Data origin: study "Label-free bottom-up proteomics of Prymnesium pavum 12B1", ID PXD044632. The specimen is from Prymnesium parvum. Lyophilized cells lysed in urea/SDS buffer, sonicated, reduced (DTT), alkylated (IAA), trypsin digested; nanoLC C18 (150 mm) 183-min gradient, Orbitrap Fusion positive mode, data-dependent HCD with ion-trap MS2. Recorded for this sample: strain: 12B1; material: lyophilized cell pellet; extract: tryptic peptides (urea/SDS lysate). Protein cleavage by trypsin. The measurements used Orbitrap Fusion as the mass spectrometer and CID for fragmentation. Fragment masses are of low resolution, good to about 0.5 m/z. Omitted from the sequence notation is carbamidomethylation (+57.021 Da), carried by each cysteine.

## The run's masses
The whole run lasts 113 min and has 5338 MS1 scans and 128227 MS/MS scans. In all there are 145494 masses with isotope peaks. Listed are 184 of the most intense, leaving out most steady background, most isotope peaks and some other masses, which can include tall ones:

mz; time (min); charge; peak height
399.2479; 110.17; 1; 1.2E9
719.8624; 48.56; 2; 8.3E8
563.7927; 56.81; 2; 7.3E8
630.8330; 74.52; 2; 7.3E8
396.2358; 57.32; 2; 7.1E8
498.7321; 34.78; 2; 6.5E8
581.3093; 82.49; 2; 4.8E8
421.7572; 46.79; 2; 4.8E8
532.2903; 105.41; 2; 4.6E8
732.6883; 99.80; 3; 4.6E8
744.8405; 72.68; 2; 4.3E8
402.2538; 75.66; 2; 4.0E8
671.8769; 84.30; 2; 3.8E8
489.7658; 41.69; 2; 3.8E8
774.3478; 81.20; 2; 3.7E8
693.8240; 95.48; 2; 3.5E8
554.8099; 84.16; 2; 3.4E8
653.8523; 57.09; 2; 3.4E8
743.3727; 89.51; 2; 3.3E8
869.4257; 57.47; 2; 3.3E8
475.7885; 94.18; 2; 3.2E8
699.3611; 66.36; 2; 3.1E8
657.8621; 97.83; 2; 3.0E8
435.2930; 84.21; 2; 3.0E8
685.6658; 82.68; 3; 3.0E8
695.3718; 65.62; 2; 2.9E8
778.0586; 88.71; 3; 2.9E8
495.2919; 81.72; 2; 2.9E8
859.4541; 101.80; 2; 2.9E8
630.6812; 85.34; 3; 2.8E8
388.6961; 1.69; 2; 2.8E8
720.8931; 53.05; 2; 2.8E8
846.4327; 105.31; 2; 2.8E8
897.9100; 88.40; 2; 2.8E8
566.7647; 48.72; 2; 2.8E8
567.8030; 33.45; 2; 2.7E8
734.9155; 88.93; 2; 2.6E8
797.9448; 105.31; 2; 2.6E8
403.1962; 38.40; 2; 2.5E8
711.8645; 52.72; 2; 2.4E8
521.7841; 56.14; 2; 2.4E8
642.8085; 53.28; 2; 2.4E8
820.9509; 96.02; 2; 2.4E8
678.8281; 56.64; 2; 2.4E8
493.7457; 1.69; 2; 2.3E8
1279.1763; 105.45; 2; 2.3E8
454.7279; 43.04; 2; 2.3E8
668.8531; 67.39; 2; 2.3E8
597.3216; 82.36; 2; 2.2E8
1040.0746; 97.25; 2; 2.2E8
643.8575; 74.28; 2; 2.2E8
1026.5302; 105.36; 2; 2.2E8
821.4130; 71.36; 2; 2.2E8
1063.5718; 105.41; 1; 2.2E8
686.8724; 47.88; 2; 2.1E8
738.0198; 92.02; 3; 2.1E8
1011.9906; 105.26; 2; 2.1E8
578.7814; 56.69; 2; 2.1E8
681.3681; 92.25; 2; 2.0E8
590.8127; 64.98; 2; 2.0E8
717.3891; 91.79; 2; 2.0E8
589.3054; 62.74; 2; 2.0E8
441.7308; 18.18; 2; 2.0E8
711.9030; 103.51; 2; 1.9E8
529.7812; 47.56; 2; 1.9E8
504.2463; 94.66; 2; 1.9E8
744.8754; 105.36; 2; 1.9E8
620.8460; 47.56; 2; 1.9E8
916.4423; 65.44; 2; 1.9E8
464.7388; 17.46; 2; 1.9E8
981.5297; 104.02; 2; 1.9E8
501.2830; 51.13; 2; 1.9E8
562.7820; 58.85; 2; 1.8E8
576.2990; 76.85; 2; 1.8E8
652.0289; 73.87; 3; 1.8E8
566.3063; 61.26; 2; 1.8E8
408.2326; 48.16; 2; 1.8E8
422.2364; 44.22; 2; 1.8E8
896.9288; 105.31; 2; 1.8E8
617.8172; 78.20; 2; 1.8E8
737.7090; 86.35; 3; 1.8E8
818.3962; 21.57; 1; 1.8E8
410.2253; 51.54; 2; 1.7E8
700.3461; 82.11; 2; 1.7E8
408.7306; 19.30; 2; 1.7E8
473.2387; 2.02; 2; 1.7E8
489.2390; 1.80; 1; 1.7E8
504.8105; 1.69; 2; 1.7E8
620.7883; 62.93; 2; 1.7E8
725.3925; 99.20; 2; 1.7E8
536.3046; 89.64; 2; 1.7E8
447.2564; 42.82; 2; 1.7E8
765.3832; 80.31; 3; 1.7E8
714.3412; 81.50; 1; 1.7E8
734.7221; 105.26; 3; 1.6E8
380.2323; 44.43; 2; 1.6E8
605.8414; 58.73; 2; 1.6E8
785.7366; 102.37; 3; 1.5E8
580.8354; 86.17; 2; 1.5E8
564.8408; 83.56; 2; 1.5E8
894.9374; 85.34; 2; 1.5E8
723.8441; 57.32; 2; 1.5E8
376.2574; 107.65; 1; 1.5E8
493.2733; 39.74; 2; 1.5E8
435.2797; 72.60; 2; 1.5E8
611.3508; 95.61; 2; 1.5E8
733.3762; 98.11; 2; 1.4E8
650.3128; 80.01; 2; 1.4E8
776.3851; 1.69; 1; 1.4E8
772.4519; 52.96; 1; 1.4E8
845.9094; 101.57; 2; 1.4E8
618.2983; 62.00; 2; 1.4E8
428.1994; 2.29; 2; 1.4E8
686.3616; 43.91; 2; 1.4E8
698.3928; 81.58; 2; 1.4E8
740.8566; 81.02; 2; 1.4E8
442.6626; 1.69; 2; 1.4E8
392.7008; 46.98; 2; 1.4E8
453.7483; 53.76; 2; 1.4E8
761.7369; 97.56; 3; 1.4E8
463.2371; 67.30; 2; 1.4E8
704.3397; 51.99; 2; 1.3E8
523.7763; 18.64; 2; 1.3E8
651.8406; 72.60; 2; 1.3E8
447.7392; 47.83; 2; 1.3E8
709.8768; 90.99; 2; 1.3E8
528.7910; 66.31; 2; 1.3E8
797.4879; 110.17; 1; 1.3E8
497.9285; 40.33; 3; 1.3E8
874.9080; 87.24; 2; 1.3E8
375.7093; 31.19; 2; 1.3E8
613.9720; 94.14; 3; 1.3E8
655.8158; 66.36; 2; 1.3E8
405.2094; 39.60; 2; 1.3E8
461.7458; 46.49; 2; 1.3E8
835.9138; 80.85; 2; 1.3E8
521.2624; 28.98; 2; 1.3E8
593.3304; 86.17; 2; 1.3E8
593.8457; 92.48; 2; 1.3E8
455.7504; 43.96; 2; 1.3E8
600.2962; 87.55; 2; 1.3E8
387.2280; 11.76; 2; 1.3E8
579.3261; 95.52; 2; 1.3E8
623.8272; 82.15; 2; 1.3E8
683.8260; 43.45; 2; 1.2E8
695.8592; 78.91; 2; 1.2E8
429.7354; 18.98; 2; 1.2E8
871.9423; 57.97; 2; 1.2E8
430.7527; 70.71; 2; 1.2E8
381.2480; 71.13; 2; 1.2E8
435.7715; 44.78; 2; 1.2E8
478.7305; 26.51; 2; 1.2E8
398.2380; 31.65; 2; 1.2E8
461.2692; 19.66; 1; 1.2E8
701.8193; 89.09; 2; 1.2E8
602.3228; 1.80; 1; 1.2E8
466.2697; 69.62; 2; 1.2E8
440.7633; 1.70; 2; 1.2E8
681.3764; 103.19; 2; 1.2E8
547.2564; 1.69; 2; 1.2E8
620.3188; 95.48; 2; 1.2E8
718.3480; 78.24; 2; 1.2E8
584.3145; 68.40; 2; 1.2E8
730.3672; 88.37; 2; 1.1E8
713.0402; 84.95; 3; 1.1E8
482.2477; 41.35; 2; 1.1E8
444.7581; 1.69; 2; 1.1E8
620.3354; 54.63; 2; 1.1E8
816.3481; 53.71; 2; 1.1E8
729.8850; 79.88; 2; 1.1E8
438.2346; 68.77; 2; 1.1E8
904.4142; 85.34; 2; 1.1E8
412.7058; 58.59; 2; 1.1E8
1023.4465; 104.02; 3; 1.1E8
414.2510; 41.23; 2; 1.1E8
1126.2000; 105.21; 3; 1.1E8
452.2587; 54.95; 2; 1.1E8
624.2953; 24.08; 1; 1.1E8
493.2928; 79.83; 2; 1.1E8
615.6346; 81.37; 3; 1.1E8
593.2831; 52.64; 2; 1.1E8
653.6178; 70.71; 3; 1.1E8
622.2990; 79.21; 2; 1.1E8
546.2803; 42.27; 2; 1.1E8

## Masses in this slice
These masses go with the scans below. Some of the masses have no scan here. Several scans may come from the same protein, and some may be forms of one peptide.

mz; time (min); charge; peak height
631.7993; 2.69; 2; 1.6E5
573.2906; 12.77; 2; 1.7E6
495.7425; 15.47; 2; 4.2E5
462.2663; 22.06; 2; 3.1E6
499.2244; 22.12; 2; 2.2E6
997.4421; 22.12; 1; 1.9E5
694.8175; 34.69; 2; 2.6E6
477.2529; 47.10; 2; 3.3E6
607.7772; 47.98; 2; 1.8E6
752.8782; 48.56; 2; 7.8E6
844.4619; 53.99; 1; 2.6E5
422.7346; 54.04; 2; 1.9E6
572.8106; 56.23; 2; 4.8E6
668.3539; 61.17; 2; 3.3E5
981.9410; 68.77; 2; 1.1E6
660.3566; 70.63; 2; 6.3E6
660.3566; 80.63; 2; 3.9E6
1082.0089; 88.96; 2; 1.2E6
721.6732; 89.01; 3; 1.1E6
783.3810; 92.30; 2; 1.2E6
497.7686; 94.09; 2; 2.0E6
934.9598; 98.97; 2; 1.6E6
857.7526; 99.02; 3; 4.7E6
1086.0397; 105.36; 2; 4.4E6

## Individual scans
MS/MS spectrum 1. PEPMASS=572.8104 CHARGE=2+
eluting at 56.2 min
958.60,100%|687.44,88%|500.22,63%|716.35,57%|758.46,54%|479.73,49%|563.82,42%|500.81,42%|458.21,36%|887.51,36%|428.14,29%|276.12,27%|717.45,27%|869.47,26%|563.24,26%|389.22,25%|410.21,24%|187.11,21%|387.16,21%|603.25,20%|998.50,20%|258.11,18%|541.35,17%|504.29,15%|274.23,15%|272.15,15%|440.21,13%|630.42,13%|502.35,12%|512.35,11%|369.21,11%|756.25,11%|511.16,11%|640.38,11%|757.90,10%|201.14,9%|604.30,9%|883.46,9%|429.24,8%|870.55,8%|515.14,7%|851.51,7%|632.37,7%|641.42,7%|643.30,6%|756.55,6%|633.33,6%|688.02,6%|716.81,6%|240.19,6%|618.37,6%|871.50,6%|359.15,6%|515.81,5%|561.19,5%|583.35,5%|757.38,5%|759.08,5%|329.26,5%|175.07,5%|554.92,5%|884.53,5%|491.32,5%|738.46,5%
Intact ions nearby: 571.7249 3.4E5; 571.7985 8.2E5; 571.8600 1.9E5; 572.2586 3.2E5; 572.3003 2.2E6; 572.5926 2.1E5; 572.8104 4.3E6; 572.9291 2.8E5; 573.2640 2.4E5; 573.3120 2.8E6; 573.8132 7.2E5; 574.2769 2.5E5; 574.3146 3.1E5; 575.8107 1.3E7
Candidate: SVAEAGQLLEK
Match confidence: near certain
Source protein: Uncharacterized protein (AB1Y20_023197, A0AB34JER7)
Annotation:
y2 276.12
y3 389.22
y4 502.35
y5 630.42
y6 687.44
y7 758.46
y8 887.51
y9 958.60
y9++ 479.73
b2 187.11
b3 258.11
b4 387.16
b5 458.21
b6 515.14
b7 643.30
b8 756.25
b9 869.47
b10 998.50
b3-H2O 240.19
b4-H2O 369.21
b5-H2O 440.21
b8-H2O 738.46
b9-H2O 851.51
a4 359.15
parent-H2O++ 563.82
b9 M+1 870.55

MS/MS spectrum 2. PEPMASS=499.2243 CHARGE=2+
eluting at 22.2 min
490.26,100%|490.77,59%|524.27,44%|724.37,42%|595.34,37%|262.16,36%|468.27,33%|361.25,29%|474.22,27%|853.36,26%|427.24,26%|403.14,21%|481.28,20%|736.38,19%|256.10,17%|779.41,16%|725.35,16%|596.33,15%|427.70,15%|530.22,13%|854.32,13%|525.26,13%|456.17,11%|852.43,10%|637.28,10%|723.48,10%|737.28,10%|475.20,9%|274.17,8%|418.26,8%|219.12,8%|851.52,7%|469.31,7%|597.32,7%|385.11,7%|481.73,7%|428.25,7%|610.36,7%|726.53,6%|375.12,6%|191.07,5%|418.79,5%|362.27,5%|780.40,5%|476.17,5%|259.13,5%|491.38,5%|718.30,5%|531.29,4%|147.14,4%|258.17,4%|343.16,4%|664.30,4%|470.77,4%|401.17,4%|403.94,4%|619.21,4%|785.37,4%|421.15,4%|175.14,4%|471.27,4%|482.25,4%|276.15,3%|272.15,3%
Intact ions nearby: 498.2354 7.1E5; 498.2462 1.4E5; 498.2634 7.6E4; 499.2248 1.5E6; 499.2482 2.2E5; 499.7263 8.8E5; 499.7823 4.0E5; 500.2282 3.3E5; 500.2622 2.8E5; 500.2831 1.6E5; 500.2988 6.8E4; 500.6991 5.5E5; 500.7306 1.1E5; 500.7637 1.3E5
Candidate: GSEEAYVDK
Match confidence: near certain
Source protein: Uncharacterized protein (AB1Y20_023197, A0AB34JER7)
Annotation:
y1 147.14
y2 262.16
y3 361.25
y4 524.27
y5 595.34
y6 724.37
y7 853.36
y7++ 427.24
y8++ 470.77
b3 274.17
b4 403.14
b5 474.22
b6 637.28
b7 736.38
y3-H2O 343.16
b3-H2O 256.10
b4-H2O 385.11
b5-H2O 456.17
b6-H2O 619.21
b7-H2O 718.30
parent-H2O++ 490.26
y3 M+1 362.27
b4 M+1 403.94
b5 M+1 475.20
y4 M+1 525.26
y5 M+1 596.33
y6 M+1 725.35
b7 M+1 737.28
y7 M+1 854.32

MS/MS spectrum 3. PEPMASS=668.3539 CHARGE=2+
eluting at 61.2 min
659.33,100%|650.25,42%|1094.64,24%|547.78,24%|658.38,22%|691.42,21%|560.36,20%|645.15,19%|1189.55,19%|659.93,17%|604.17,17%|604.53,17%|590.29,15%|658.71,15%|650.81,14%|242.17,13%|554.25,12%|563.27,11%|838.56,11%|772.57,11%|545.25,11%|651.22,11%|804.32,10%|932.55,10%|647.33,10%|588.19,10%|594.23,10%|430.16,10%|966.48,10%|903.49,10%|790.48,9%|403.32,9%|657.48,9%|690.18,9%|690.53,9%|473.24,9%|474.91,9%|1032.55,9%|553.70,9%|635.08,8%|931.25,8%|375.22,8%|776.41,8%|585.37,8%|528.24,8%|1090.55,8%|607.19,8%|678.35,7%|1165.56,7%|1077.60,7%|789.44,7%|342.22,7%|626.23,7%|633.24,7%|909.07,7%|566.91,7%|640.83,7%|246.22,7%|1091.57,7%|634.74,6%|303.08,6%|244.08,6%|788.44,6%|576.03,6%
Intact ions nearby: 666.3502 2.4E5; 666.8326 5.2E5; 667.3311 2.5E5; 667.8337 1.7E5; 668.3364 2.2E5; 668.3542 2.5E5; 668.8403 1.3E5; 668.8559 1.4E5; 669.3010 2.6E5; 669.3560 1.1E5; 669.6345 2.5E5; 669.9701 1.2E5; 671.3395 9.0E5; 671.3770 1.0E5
Candidate: LQQQFM(ox)NALVK
Match confidence: near certain
Source protein: Uncharacterized protein (AB1Y20_023197, A0AB34JER7)
Annotation:
y2 246.22
y4 430.16
y6 691.42
y7 838.56
y8 966.48
y9 1094.64
y9++ 547.78
b2 242.17
b9 1090.55
b10 1189.55
y9-NH3 1077.60
parent-H2O++ 659.33
b9 M+1 1091.57

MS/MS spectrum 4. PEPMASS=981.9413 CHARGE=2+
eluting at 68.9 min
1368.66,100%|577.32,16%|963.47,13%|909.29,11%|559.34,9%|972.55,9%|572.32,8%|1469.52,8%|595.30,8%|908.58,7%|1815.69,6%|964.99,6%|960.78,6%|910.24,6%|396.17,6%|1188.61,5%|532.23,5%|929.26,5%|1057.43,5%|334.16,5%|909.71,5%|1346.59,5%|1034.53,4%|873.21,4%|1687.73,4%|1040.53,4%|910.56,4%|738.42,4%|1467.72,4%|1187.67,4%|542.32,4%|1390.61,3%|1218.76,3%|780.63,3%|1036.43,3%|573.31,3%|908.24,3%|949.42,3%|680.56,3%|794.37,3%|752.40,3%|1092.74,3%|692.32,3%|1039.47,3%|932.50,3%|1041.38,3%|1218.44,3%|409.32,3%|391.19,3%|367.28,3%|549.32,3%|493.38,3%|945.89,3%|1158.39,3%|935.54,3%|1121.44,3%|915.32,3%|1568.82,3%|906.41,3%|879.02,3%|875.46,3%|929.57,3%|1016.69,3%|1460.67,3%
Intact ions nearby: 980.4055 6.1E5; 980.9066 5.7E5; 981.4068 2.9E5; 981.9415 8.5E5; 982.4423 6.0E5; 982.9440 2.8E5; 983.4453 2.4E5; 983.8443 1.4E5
Candidate: GSSYTVPLTQSQCYDTR
Match confidence: near certain
Source protein: Uncharacterized protein (AB1Y20_023197, A0AB34JER7)
Annotation:
y3 391.19
y7 929.26
y8 1057.43
y9 1158.39
y11 1368.66
y12 1467.72
y13 1568.82
b6 595.30
b7 692.32
b9 906.41
b10 1034.53
b11 1121.44
b15 1687.73
y8-H2O 1039.47
b6-H2O 577.32
a4 367.28
parent-H2O++ 972.55

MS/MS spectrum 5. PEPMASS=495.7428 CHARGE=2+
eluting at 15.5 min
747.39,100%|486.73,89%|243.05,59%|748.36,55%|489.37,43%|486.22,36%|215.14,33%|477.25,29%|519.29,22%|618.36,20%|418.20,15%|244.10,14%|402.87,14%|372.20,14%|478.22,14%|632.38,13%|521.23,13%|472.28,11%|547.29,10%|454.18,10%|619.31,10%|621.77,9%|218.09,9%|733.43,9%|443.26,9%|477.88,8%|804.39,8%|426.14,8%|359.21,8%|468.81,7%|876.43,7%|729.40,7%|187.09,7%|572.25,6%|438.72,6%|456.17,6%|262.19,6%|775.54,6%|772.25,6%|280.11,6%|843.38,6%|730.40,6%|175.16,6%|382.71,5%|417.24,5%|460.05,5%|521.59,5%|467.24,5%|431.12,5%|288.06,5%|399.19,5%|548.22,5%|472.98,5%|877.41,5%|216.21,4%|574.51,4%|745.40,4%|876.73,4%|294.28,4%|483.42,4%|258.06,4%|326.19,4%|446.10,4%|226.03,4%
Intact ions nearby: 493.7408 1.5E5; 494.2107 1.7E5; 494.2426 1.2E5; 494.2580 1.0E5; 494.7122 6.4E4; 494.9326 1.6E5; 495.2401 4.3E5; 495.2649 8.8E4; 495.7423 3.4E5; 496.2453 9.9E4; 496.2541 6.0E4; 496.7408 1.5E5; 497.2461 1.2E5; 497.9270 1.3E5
Candidate: IEEAEAEAK with an M+1 precursor
Match confidence: near certain
Source protein: Uncharacterized protein (AB1Y20_023197, A0AB34JER7)
Annotation:
y2 218.09
y4 418.20
y5 547.29
y6 618.36
y7 747.39
y8 876.43
y8++ 438.72
b2 243.05
b3 372.20
b4 443.26
b5 572.25
b8 843.38
y7-H2O 729.40
a2 215.14
parent-H2O++ 486.73
y5 M+1 548.22
y6 M+1 619.31
y7 M+1 748.36

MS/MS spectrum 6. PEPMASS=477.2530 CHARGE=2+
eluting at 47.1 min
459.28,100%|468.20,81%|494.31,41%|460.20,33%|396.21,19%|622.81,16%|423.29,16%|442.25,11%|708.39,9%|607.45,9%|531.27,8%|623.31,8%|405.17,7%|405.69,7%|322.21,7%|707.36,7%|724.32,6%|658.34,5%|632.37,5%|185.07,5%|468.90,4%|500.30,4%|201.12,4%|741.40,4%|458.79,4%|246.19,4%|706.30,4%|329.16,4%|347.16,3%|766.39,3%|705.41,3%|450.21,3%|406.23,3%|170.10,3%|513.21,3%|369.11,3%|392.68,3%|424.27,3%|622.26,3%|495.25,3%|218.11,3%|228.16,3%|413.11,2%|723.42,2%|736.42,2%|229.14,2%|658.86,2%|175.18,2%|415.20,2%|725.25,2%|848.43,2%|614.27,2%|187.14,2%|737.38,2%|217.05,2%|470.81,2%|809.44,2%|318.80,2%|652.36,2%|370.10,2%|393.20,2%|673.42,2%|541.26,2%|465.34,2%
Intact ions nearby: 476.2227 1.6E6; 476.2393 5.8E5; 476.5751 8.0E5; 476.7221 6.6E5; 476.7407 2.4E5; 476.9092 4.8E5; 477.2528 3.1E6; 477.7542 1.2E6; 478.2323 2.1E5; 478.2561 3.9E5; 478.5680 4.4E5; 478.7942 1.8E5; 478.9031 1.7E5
Candidate: GSTTLATFR
Match confidence: near certain
Source protein: Uncharacterized protein (AB1Y20_023197, A0AB34JER7)
Annotation:
y1 175.18
y2 322.21
y3 423.29
y4 494.31
y5 607.45
y6 708.39
b3 246.19
b4 347.16
b6 531.27
b7 632.37
y7-H2O++ 396.21
b3-H2O 228.16
b4-H2O 329.16
b5-H2O 442.25
b6-H2O 513.21
a3 218.11
parent-H2O++ 468.20
y3 M+1 424.27
y4 M+1 495.25

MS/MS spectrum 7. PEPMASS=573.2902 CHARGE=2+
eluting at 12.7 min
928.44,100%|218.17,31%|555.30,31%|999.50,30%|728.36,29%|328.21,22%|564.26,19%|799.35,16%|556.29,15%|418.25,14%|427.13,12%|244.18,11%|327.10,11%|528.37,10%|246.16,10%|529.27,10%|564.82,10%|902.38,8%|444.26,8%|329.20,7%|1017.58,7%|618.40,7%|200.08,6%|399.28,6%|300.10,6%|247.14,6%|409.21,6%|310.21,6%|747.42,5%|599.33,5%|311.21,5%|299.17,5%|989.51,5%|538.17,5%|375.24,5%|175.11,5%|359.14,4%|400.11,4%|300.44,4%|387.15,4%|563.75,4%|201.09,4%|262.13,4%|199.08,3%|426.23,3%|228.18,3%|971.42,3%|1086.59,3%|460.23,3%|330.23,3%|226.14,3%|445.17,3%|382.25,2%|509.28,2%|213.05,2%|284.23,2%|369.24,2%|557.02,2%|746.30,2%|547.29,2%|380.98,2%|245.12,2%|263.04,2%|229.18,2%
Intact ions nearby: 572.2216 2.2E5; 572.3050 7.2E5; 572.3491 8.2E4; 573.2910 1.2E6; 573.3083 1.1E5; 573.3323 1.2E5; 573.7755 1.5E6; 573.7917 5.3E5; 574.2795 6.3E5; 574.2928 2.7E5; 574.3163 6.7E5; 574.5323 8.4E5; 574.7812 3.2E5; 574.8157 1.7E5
Candidate: RIEEAEAEAK
Match confidence: near certain
Source protein: Uncharacterized protein (AB1Y20_023197, A0AB34JER7)
Annotation:
y2 218.17
y4 418.25
y5 547.29
y6 618.40
y7 747.42
y9 989.51
b3 399.28
b4 528.37
b5 599.33
b6 728.36
b7 799.35
b8 928.44
b9 999.50
y2-H2O 200.08
b3-NH3 382.25
parent-H2O++ 564.26

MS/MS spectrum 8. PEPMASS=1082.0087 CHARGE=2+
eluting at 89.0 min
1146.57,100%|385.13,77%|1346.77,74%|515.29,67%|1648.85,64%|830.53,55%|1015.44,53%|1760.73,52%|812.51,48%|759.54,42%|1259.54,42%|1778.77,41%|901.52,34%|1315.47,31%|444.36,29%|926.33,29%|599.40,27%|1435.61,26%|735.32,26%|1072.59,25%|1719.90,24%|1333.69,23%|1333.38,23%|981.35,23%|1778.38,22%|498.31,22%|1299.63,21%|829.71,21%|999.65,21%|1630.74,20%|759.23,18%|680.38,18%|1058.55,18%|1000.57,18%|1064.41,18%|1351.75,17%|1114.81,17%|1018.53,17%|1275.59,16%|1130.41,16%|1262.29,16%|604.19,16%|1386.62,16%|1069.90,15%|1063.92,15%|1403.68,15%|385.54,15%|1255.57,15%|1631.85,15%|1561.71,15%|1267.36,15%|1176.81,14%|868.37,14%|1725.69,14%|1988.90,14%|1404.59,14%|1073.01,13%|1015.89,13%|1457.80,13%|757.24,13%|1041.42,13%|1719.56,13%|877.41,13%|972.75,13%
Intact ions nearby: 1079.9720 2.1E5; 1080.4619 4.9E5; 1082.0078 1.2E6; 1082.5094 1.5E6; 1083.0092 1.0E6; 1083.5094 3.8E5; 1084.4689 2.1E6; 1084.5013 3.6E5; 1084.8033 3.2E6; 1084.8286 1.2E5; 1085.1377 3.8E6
Candidate: EQEQSSQSLMNAACTLPLR
Match confidence: near certain
Source protein: Uncharacterized protein (AB1Y20_023197, A0AB34JER7)
Annotation:
y3 385.13
y4 498.31
y5 599.40
y6 759.54
y7 830.53
y8 901.52
y9 1015.44
y10 1146.57
y11 1259.54
y12 1346.77
y14 1561.71
y15 1648.85
b4 515.29
b12 1333.69
b16 1778.77
b18 1988.90
y7-H2O 812.51
y13-NH3 1457.80
y15-H2O 1630.74
b10-H2O 1130.41
b12-H2O 1315.47
b13-H2O 1386.62
b16-H2O 1760.73
parent-H2O++ 1073.01
y15-H2O M+1 1631.85

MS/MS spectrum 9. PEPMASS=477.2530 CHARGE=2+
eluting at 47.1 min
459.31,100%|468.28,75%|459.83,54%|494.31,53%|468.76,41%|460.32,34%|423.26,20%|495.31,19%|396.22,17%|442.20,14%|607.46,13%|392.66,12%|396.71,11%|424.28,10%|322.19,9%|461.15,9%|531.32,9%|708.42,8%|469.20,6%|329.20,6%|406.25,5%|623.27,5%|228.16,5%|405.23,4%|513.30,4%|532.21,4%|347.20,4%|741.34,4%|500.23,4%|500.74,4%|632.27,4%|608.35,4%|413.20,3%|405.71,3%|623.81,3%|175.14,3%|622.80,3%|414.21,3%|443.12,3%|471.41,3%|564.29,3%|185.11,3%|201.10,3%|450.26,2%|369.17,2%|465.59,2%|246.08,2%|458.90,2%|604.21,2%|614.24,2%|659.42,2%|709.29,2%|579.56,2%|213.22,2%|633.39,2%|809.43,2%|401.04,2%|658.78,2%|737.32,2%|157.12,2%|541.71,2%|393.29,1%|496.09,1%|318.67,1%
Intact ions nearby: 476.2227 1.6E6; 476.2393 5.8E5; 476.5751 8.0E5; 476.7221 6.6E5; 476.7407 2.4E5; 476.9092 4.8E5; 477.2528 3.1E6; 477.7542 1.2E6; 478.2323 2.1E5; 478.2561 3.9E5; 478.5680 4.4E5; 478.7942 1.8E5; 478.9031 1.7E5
The same precursor as scan 6 and at about the same time. The peaks in common include scan 6's b6, b7, y1, y2, y3, y4, y5 and y6.
Candidate: GSTTLATFR
Match confidence: near certain
Source protein: Uncharacterized protein (AB1Y20_023197, A0AB34JER7)
Annotation:
y1 175.14
y2 322.19
y3 423.26
y4 494.31
y5 607.46
y6 708.42
b3 246.08
b4 347.20
b6 531.32
b7 632.27
y3-NH3 406.25
y7-H2O++ 396.22
b3-H2O 228.16
b4-H2O 329.20
b5-H2O 442.20
b6-H2O 513.30
parent-H2O++ 468.28
b5-H2O M+1 443.12
y4 M+1 495.31
b6 M+1 532.21
y5 M+1 608.35
b7 M+1 633.39
y6 M+1 709.29

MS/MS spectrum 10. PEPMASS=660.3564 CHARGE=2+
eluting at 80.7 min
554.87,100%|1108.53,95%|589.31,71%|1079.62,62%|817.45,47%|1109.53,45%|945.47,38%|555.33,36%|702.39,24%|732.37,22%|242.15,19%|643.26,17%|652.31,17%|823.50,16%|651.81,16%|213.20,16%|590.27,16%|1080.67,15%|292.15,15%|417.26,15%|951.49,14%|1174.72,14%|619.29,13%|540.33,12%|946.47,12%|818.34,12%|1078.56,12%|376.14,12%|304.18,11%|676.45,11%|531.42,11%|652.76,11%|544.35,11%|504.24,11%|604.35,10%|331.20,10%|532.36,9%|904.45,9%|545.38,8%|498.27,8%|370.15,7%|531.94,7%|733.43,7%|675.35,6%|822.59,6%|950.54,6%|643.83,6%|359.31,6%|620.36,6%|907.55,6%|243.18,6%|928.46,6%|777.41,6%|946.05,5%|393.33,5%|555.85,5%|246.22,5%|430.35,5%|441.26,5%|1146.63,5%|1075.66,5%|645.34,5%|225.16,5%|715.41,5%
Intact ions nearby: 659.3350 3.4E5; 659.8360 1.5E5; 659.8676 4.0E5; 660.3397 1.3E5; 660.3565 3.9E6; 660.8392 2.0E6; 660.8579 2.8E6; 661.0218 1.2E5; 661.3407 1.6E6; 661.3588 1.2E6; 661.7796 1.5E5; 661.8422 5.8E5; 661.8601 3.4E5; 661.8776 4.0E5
Against scan 3, this peptide measures about 15.99 Da lighter. Shared peaks include scan 3's b2, y2 and y4. Shifted by that mass: that scan's y6 to 675.35, y7 to 822.59, y8 to 950.54, y9 to 1078.56.
Candidate: LQQQFMNALVK
Match confidence: very likely
Source protein: Uncharacterized protein (AB1Y20_023197, A0AB34JER7)
Annotation:
y2 246.22
y3 359.31
y4 430.35
y5 544.35
y6 675.35
y7 822.59
y8 950.54
y9 1078.56
b2 242.15
b3 370.15
b4 498.27
b5 645.34
b2-NH3 225.16

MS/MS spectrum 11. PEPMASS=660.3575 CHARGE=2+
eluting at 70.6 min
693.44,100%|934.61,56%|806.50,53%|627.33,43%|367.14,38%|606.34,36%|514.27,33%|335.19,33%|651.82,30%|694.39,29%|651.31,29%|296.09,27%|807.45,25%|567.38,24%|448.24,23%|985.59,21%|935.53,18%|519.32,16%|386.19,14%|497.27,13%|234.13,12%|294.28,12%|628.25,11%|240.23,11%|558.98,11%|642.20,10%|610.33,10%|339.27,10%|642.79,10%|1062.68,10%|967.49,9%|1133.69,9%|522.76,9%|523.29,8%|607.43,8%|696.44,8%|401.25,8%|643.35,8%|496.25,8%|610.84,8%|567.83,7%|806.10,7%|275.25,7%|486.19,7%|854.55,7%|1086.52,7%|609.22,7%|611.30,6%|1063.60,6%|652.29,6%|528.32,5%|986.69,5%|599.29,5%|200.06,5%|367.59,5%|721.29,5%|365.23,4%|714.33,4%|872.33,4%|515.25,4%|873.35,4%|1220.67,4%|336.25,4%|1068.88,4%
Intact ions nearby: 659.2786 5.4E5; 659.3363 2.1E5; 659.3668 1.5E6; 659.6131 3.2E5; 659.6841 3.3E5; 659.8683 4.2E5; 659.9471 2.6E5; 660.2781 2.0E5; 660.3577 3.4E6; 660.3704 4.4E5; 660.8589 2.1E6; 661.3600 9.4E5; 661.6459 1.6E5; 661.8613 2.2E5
Candidate: VSAQQLSSALTSK
Match confidence: near certain
Source protein: Uncharacterized protein (AB1Y20_023197, A0AB34JER7)
Annotation:
y2 234.13
y3 335.19
y4 448.24
y5 519.32
y6 606.34
y7 693.44
y8 806.50
y9 934.61
y10 1062.68
y11 1133.69
y11++ 567.38
y12 1220.67
y12++ 610.84
b4 386.19
b5 514.27
b6 627.33
b7 714.33
b9 872.33
b10 985.59
b11 1086.52
y10-H2O++ 522.76
b3-H2O 240.23
b5-H2O 496.25
b5-NH3 497.27
b6-NH3 610.33
b7-H2O 696.44
b9-H2O 854.55
b10-H2O 967.49
a5 486.19
a6 599.29
parent-H2O++ 651.82
b5 M+1 515.25
y6 M+1 607.43
b6 M+1 628.25
y7 M+1 694.39
y8 M+1 807.45
y9 M+1 935.53
b10 M+1 986.69
y10 M+1 1063.60

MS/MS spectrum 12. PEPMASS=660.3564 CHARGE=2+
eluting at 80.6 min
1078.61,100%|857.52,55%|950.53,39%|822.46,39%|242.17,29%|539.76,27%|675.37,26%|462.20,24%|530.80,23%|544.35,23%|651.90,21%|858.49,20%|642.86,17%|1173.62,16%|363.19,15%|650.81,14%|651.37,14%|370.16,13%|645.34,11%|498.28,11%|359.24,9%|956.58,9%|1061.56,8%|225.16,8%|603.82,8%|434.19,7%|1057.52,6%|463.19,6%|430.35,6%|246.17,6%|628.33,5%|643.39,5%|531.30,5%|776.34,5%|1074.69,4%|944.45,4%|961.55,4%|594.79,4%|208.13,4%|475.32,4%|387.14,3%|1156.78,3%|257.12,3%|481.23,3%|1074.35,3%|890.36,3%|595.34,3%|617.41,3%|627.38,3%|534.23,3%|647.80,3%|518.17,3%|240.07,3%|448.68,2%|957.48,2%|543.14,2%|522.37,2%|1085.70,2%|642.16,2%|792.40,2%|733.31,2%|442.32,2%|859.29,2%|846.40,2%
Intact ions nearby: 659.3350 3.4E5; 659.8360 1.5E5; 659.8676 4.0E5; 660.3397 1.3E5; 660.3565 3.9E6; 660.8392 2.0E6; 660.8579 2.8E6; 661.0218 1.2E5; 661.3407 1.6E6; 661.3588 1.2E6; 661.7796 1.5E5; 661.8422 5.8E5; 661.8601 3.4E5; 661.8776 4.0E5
Same precursor as scan 10 and at about the same time. Shared peaks include that scan's y2, y3, y4, y5, y6, y7, y8 and y9.
Candidate: LQQQFMNALVK
Match confidence: near certain
Source protein: Uncharacterized protein (AB1Y20_023197, A0AB34JER7)
Annotation:
y2 246.17
y3 359.24
y4 430.35
y5 544.35
y6 675.37
y7 822.46
y8 950.53
y9 1078.61
y9++ 539.76
y10++ 603.82
b2 242.17
b3 370.16
b4 498.28
b5 645.34
b6 776.34
b7 890.36
b8 961.55
b9 1074.69
b10 1173.62
y9-NH3 1061.56
b2-NH3 225.16
b4-NH3 481.23
b5-H2O 627.38
b5-NH3 628.33
b8-NH3 944.45
b9-NH3 1057.52
a5 617.41
parent-H2O++ 651.37

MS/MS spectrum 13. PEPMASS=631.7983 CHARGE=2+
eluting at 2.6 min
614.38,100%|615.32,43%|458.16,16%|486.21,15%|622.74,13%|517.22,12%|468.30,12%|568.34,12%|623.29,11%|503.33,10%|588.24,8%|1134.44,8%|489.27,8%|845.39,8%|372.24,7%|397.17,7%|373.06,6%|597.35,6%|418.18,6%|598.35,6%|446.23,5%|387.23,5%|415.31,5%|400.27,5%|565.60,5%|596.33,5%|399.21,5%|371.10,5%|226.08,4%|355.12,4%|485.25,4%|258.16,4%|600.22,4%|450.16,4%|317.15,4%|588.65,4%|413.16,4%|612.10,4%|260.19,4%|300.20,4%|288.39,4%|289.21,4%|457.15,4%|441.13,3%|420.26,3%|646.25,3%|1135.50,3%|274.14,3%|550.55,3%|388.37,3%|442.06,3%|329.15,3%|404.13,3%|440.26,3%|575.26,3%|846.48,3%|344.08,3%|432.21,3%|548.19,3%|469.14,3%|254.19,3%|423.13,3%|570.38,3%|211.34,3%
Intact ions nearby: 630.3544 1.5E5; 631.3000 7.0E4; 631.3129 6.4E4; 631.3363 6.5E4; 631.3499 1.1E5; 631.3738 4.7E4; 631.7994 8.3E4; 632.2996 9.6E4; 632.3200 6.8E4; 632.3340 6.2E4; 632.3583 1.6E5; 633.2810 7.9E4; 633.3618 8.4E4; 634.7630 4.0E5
Candidate: KSSDAQAEEAAR
Match confidence: very likely
Source protein: Uncharacterized protein (AB1Y20_023197, A0AB34JER7)
Annotation:
y3 317.15
y4 446.23
y5 575.26
y6 646.25
y8 845.39
y11 1134.44
b4 418.18
b5 489.27
y3-NH3 300.20
b6-NH3 600.22
parent-H2O++ 622.74
y8 M+1 846.48
y11 M+1 1135.50

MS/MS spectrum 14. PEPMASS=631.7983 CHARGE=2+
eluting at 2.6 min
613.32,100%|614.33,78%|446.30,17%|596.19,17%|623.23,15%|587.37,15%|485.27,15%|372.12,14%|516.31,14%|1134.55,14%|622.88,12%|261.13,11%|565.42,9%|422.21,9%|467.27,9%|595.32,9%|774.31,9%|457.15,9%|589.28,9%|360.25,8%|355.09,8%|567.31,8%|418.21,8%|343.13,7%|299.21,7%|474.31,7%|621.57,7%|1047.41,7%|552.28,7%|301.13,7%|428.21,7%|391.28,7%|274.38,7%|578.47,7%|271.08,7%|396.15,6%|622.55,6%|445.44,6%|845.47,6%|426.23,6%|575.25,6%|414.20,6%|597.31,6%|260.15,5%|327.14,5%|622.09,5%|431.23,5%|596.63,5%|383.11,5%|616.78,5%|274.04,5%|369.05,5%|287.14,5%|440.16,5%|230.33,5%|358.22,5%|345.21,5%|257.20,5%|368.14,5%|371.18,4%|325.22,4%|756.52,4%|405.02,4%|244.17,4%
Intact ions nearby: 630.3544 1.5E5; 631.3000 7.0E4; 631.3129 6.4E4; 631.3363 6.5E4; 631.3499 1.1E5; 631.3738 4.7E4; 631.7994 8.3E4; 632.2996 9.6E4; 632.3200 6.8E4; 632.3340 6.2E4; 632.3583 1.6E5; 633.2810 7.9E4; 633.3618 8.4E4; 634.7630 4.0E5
Same precursor as scan 13 and at about the same time. Recurring here: scan 13's b4, y4, y5, y8 and y11.
Candidate: KSSDAQAEEAAR
Match confidence: very likely
Source protein: Uncharacterized protein (AB1Y20_023197, A0AB34JER7)
Annotation:
y4 446.30
y5 575.25
y7 774.31
y8 845.47
y10 1047.41
y11 1134.55
b4 418.21
y3-H2O 299.21
y4-H2O 428.21
y7-H2O 756.52
a6 589.28
parent-H2O++ 622.88

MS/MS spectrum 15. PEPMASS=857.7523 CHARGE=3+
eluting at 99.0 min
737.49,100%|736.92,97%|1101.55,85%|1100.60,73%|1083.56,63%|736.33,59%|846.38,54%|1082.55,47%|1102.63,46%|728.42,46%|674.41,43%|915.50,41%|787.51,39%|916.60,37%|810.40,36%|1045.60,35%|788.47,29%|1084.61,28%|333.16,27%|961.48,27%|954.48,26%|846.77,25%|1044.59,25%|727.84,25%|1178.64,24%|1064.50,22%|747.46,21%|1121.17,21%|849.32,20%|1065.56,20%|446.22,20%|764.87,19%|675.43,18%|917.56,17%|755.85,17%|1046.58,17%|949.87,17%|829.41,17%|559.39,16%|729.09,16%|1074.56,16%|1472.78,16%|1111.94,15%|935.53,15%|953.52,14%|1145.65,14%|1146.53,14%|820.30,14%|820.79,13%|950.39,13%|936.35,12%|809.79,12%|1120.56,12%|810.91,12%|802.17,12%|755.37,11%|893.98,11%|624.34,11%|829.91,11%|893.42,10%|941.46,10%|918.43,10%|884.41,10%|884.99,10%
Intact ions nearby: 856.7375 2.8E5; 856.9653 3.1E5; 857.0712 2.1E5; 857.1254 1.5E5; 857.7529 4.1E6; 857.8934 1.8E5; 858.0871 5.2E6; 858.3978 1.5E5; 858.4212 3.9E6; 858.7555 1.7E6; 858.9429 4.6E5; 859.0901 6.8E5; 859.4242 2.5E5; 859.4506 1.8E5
Candidate: EGIQSTHISFPDNTEQLDLLDAK
Match confidence: very likely
Source protein: Uncharacterized protein (AB1Y20_023197, A0AB34JER7)
Annotation:
y3 333.16
y4 446.22
y5 559.39
y6 674.41
y7 787.51
y8 915.50
y9 1044.59
y10 1145.65
y14++ 810.40
b9 953.52
b10 1100.60
b9-H2O 935.53
b10-H2O 1082.55
b10-NH3 1083.56
b14-H2O++ 755.37
y13++ or b7-NH3 736.33
y6 M+1 675.43
b10-NH3 M+1 1084.61

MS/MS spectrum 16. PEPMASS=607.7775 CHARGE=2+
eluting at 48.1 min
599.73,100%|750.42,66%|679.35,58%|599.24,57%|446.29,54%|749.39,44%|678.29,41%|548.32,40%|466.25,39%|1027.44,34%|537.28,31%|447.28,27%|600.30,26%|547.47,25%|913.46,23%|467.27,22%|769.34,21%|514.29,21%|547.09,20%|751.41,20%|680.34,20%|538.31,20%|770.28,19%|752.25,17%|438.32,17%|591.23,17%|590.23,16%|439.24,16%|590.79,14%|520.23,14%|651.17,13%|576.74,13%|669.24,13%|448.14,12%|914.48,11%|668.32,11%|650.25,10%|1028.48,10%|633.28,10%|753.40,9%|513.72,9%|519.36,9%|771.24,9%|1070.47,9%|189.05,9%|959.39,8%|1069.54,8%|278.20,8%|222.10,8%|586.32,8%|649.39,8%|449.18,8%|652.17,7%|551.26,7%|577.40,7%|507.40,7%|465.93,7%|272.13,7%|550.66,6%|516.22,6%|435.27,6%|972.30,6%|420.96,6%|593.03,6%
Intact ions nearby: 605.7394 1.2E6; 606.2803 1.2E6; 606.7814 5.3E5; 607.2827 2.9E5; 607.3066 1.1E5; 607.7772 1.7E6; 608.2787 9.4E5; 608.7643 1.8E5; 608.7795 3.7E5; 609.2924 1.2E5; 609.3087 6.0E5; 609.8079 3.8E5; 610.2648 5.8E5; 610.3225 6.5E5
Candidate: STNYAMTPAMK
Match confidence: near certain
Source protein: Uncharacterized protein (AB1Y20_023197, A0AB34JER7)
Annotation:
y2 278.20
y4 446.29
y5 547.47
y6 678.29
y7 749.39
y9++ 513.72
b2 189.05
b4 466.25
b5 537.28
b6 668.32
b7 769.34
b5-NH3 520.23
b6-H2O 650.25
a4 438.32
parent-H2O++ 599.24
parent-NH3++ 599.73

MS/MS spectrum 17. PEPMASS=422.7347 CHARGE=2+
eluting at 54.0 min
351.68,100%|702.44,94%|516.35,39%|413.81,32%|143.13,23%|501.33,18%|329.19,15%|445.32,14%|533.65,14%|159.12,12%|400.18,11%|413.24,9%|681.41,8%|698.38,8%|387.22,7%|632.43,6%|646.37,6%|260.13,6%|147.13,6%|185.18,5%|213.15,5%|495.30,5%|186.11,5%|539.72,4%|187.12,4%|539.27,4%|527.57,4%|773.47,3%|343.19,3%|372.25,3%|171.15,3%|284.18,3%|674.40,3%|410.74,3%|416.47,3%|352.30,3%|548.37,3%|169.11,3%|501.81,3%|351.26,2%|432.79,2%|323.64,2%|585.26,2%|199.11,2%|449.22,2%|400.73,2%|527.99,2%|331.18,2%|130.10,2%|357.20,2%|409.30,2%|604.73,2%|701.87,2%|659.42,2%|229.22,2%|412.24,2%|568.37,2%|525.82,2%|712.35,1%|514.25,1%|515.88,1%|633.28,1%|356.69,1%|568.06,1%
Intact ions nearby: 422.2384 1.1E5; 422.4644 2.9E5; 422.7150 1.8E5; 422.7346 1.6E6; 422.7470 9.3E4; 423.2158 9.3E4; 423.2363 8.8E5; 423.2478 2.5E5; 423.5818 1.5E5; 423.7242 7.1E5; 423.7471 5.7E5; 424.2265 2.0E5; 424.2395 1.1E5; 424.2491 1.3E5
Candidate: AAWANALK
Match confidence: near certain
Source protein: Uncharacterized protein (AB1Y20_023197, A0AB34JER7)
Annotation:
y1 147.13
y2 260.13
y4 445.32
y5 516.35
y6 702.44
y6++ 351.68
y7 773.47
y7++ 387.22
b2 143.13
b3 329.19
b4 400.18
b5 514.25
b6 585.26
b7 698.38
b7-NH3 681.41
a4 372.25
parent-H2O++ 413.81
immonium W 159.12

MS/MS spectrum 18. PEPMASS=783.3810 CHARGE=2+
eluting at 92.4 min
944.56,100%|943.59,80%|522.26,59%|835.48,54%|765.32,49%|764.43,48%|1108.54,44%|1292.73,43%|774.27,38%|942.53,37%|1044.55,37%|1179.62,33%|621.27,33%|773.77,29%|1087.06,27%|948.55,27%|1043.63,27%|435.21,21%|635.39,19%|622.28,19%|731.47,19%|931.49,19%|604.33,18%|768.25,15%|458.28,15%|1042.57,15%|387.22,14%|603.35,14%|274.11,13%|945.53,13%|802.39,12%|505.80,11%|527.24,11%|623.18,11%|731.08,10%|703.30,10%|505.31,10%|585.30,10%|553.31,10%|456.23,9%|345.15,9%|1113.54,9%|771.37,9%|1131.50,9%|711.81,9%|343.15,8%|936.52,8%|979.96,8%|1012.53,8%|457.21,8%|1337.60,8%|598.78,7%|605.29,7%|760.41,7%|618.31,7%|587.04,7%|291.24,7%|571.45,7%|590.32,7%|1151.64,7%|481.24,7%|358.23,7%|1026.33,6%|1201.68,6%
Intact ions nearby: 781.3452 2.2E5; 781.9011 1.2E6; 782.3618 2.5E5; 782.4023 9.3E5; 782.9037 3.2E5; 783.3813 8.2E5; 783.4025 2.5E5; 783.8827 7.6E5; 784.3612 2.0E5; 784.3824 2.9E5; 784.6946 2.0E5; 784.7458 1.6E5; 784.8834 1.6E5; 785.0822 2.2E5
Candidate: LCLACLAEISGSSGK
Match confidence: near certain
Source protein: Uncharacterized protein (AB1Y20_023197, A0AB34JER7)
Annotation:
y3 291.24
y5 435.21
y6 522.26
y7 635.39
y8 764.43
y9 835.48
y10 948.55
y11 1108.54
y12 1179.62
y13 1292.73
b2 274.11
b3 387.22
b4 458.28
b6 731.47
b7 802.39
b8 931.49
b9 1044.55
b10 1131.50
y6-NH3 505.31
b10-H2O 1113.54
parent-H2O++ 774.27

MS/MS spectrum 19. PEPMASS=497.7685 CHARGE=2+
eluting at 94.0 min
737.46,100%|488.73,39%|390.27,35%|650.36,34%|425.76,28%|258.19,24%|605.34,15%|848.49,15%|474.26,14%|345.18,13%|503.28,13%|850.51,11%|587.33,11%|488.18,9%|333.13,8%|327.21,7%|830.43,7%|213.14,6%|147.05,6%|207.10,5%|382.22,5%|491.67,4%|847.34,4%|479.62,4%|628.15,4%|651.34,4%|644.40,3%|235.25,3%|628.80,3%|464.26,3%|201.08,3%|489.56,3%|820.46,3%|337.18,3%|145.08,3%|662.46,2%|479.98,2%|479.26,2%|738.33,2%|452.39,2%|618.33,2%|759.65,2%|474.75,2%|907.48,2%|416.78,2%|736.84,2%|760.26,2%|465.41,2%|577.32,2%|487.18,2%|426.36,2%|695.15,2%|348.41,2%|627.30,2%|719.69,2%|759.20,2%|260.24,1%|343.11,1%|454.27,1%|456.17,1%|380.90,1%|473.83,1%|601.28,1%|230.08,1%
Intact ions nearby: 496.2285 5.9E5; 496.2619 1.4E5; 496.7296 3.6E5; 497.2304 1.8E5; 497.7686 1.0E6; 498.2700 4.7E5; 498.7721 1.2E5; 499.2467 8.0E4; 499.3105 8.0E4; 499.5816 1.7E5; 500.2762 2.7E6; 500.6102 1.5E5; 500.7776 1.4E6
Candidate: SGLSFIGWK
Match confidence: near certain
Source protein: Uncharacterized protein (AB1Y20_023197, A0AB34JER7)
Annotation:
y1 147.05
y2 333.13
y3 390.27
y4 503.28
y5 650.36
y6 737.46
y7 850.51
y7++ 425.76
b2 145.08
b3 258.19
b4 345.18
b6 605.34
b7 662.46
b8 848.49
b4-H2O 327.21
b5-H2O 474.26
b6-H2O 587.33
b7-H2O 644.40
b8-H2O 830.43
a5 464.26
a8 820.46
parent-H2O++ 488.73
y5 M+1 651.34
y6 M+1 738.33

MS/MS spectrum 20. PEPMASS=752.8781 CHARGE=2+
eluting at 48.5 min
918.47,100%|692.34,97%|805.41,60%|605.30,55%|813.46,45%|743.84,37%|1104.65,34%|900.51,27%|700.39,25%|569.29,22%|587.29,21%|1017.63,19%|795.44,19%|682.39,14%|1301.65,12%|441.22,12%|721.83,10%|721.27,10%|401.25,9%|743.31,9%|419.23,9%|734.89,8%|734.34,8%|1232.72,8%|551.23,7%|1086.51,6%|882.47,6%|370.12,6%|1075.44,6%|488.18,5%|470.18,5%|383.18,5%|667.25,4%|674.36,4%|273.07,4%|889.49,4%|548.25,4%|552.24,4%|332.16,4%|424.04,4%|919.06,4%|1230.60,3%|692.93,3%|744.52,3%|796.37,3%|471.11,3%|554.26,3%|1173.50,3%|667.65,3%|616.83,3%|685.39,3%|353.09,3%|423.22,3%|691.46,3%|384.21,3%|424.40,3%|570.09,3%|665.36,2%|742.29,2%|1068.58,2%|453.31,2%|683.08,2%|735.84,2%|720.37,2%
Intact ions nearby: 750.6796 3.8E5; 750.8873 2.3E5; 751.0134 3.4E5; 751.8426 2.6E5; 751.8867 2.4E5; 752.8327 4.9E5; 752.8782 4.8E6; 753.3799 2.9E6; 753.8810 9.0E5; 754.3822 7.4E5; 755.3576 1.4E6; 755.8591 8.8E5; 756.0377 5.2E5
Candidate: SGGAQSVLISGESGAGK
Match confidence: near certain
Source protein: Uncharacterized protein (AB1Y20_023197, A0AB34JER7)
Annotation:
y4 332.16
y5 419.23
y6 548.25
y7 605.30
y8 692.34
y9 805.41
y10 918.47
y11 1017.63
y12 1104.65
y13 1232.72
y13++ 616.83
b4 273.07
b6 488.18
b7 587.29
b8 700.39
b9 813.46
b10 900.51
b12 1086.51
b13 1173.50
b14 1230.60
b15 1301.65
y8-H2O 674.36
b5-H2O 383.18
b6-H2O 470.18
b7-H2O 569.29
b8-H2O 682.39
b9-H2O 795.44
b10-H2O 882.47
b12-H2O 1068.58
b5 or y5-H2O 401.25
parent-H2O++ 743.84

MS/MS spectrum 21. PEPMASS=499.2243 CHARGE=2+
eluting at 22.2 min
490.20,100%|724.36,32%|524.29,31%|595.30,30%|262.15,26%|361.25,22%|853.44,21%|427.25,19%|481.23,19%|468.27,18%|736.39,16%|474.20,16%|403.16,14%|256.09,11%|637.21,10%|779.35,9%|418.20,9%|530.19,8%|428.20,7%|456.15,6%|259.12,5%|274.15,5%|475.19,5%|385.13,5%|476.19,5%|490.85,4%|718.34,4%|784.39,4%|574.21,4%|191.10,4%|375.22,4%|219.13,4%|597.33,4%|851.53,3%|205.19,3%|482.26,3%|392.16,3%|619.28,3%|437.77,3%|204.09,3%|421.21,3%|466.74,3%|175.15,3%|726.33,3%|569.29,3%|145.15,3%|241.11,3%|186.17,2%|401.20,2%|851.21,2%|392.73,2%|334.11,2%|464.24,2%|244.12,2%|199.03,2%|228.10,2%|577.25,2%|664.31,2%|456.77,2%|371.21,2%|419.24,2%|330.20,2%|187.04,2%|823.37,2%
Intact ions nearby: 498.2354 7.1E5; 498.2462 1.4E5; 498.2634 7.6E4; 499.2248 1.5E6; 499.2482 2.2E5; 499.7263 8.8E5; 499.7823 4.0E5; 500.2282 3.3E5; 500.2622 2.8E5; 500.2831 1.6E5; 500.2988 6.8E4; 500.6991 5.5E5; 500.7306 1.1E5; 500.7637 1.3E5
The same precursor as scan 2 and at about the same time. The peaks in common include that scan's b7, y2, y3, y4, y5, y6, y7 and y7++.
Candidate: GSEEAYVDK
Match confidence: near certain
Source protein: Uncharacterized protein (AB1Y20_023197, A0AB34JER7)
Annotation:
y2 262.15
y3 361.25
y4 524.29
y5 595.30
y6 724.36
y7 853.44
y7++ 427.25
b2 145.15
b3 274.15
b4 403.16
b5 474.20
b6 637.21
b7 736.39
y2-H2O 244.12
y5-H2O 577.25
y7-H2O++ 418.20
b3-H2O 256.09
b4-H2O 385.13
b5-H2O 456.15
b6-H2O 619.28
b7-H2O 718.34
a8 823.37
parent-H2O++ 490.20
b5 M+1 475.19

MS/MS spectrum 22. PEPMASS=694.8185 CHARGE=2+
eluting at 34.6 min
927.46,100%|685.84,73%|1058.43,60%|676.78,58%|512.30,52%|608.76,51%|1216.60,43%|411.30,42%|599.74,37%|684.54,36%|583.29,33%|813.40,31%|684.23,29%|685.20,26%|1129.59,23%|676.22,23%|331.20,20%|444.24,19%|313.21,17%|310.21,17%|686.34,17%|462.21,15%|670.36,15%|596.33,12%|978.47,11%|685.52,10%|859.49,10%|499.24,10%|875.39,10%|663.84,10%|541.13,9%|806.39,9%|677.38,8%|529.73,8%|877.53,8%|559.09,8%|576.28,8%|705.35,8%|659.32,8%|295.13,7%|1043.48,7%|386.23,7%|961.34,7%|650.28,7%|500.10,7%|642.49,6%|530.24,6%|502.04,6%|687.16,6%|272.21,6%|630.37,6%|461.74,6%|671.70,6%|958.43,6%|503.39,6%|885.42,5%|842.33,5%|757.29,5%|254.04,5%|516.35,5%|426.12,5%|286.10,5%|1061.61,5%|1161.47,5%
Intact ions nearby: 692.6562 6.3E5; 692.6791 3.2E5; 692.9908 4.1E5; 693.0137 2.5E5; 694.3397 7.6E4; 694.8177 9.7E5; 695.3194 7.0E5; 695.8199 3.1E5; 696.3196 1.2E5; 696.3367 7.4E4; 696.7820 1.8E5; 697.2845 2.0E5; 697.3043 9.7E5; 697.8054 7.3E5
Candidate: ATSAMNETATTYK
Match confidence: near certain
Source protein: Uncharacterized protein (AB1Y20_023197, A0AB34JER7)
Annotation:
y2 310.21
y3 411.30
y4 512.30
y5 583.29
y6 684.54
y7 813.40
y8 927.46
y9 1058.43
y9++ 529.73
y10 1129.59
y11 1216.60
y11++ 608.76
y12++ 659.32
b4 331.20
b5 462.21
b6 576.28
b7 705.35
b8 806.39
b9 877.53
b10 978.47
y12-H2O++ 650.28
b4-H2O 313.21
b5-H2O 444.24
b9-H2O 859.49
b10-NH3 961.34
b11-H2O 1061.61
parent-H2O++ 685.84

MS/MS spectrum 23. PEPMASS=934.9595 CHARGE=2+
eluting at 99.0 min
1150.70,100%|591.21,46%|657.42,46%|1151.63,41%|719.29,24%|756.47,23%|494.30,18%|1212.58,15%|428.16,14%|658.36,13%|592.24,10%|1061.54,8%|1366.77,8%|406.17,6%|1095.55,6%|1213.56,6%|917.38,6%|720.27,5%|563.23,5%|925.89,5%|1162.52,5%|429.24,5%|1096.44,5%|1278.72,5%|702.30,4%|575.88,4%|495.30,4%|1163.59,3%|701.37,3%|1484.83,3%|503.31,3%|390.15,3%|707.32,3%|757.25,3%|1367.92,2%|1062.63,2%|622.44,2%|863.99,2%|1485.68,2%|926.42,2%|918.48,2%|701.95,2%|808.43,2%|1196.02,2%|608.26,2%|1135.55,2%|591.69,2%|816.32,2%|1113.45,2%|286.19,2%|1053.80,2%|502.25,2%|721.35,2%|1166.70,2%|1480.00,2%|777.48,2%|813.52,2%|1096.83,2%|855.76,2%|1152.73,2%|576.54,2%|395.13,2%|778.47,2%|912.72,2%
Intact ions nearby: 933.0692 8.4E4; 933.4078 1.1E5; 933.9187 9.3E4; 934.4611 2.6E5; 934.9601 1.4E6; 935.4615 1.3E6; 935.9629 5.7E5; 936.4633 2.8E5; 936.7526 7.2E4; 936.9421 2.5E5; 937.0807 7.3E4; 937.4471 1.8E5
Candidate: M(ox)EILGFTPEQQASVFR
Match confidence: very likely
Source protein: Uncharacterized protein (AB1Y20_023197, A0AB34JER7)
Annotation:
y9 1061.54
y12 1366.77
b3 390.15
b4 503.31
b7 808.43
parent-H2O++ 925.89
y9 M+1 1062.63
y12 M+1 1367.92

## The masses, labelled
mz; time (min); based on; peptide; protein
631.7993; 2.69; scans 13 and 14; KSSDAQAEEAAR; Uncharacterized protein (A0AB34JER7)
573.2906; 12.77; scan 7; RIEEAEAEAK; Uncharacterized protein (A0AB34JER7)
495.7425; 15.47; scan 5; IEEAEAEAK with an M+1 precursor; Uncharacterized protein (A0AB34JER7)
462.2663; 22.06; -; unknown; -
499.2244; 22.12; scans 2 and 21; GSEEAYVDK; Uncharacterized protein (A0AB34JER7)
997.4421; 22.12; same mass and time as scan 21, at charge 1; GSEEAYVDK; Uncharacterized protein (A0AB34JER7)
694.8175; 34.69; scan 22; ATSAMNETATTYK; Uncharacterized protein (A0AB34JER7)
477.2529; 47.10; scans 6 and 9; GSTTLATFR; Uncharacterized protein (A0AB34JER7)
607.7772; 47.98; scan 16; STNYAMTPAMK; Uncharacterized protein (A0AB34JER7)
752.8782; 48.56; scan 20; SGGAQSVLISGESGAGK; Uncharacterized protein (A0AB34JER7)
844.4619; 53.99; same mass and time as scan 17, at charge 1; AAWANALK; Uncharacterized protein (A0AB34JER7)
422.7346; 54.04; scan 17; AAWANALK; Uncharacterized protein (A0AB34JER7)
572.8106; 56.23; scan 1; SVAEAGQLLEK; Uncharacterized protein (A0AB34JER7)
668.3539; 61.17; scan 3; LQQQFM(ox)NALVK; Uncharacterized protein (A0AB34JER7)
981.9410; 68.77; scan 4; GSSYTVPLTQSQCYDTR; Uncharacterized protein (A0AB34JER7)
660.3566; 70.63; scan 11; VSAQQLSSALTSK; Uncharacterized protein (A0AB34JER7)
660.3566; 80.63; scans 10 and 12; LQQQFMNALVK; Uncharacterized protein (A0AB34JER7)
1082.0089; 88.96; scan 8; EQEQSSQSLMNAACTLPLR; Uncharacterized protein (A0AB34JER7)
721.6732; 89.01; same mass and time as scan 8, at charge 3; EQEQSSQSLMNAACTLPLR; Uncharacterized protein (A0AB34JER7)
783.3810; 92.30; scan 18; LCLACLAEISGSSGK; Uncharacterized protein (A0AB34JER7)
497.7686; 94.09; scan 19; SGLSFIGWK; Uncharacterized protein (A0AB34JER7)
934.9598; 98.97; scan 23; M(ox)EILGFTPEQQASVFR; Uncharacterized protein (A0AB34JER7)
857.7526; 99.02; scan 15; EGIQSTHISFPDNTEQLDLLDAK; Uncharacterized protein (A0AB34JER7)
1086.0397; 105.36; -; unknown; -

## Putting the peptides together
- Scans 1, 2, 3, 4, 5, 6, 7, 8, 9, 10, 11, 12, 13, 14, 15, 16, 17, 18, 19, 20, 21, 22 and 23: 18 peptides of Uncharacterized protein (AB1Y20_023197, A0AB34JER7). These scans cover residues 151-167, 173-187, 308-323, 361-373, 380-396, 464-474, 483-505, 521-529, 628-636, 817-827, 923-944, 1045-1057, 1128-1157, 1191-1198 and 1222-1230 of its 1416 residues.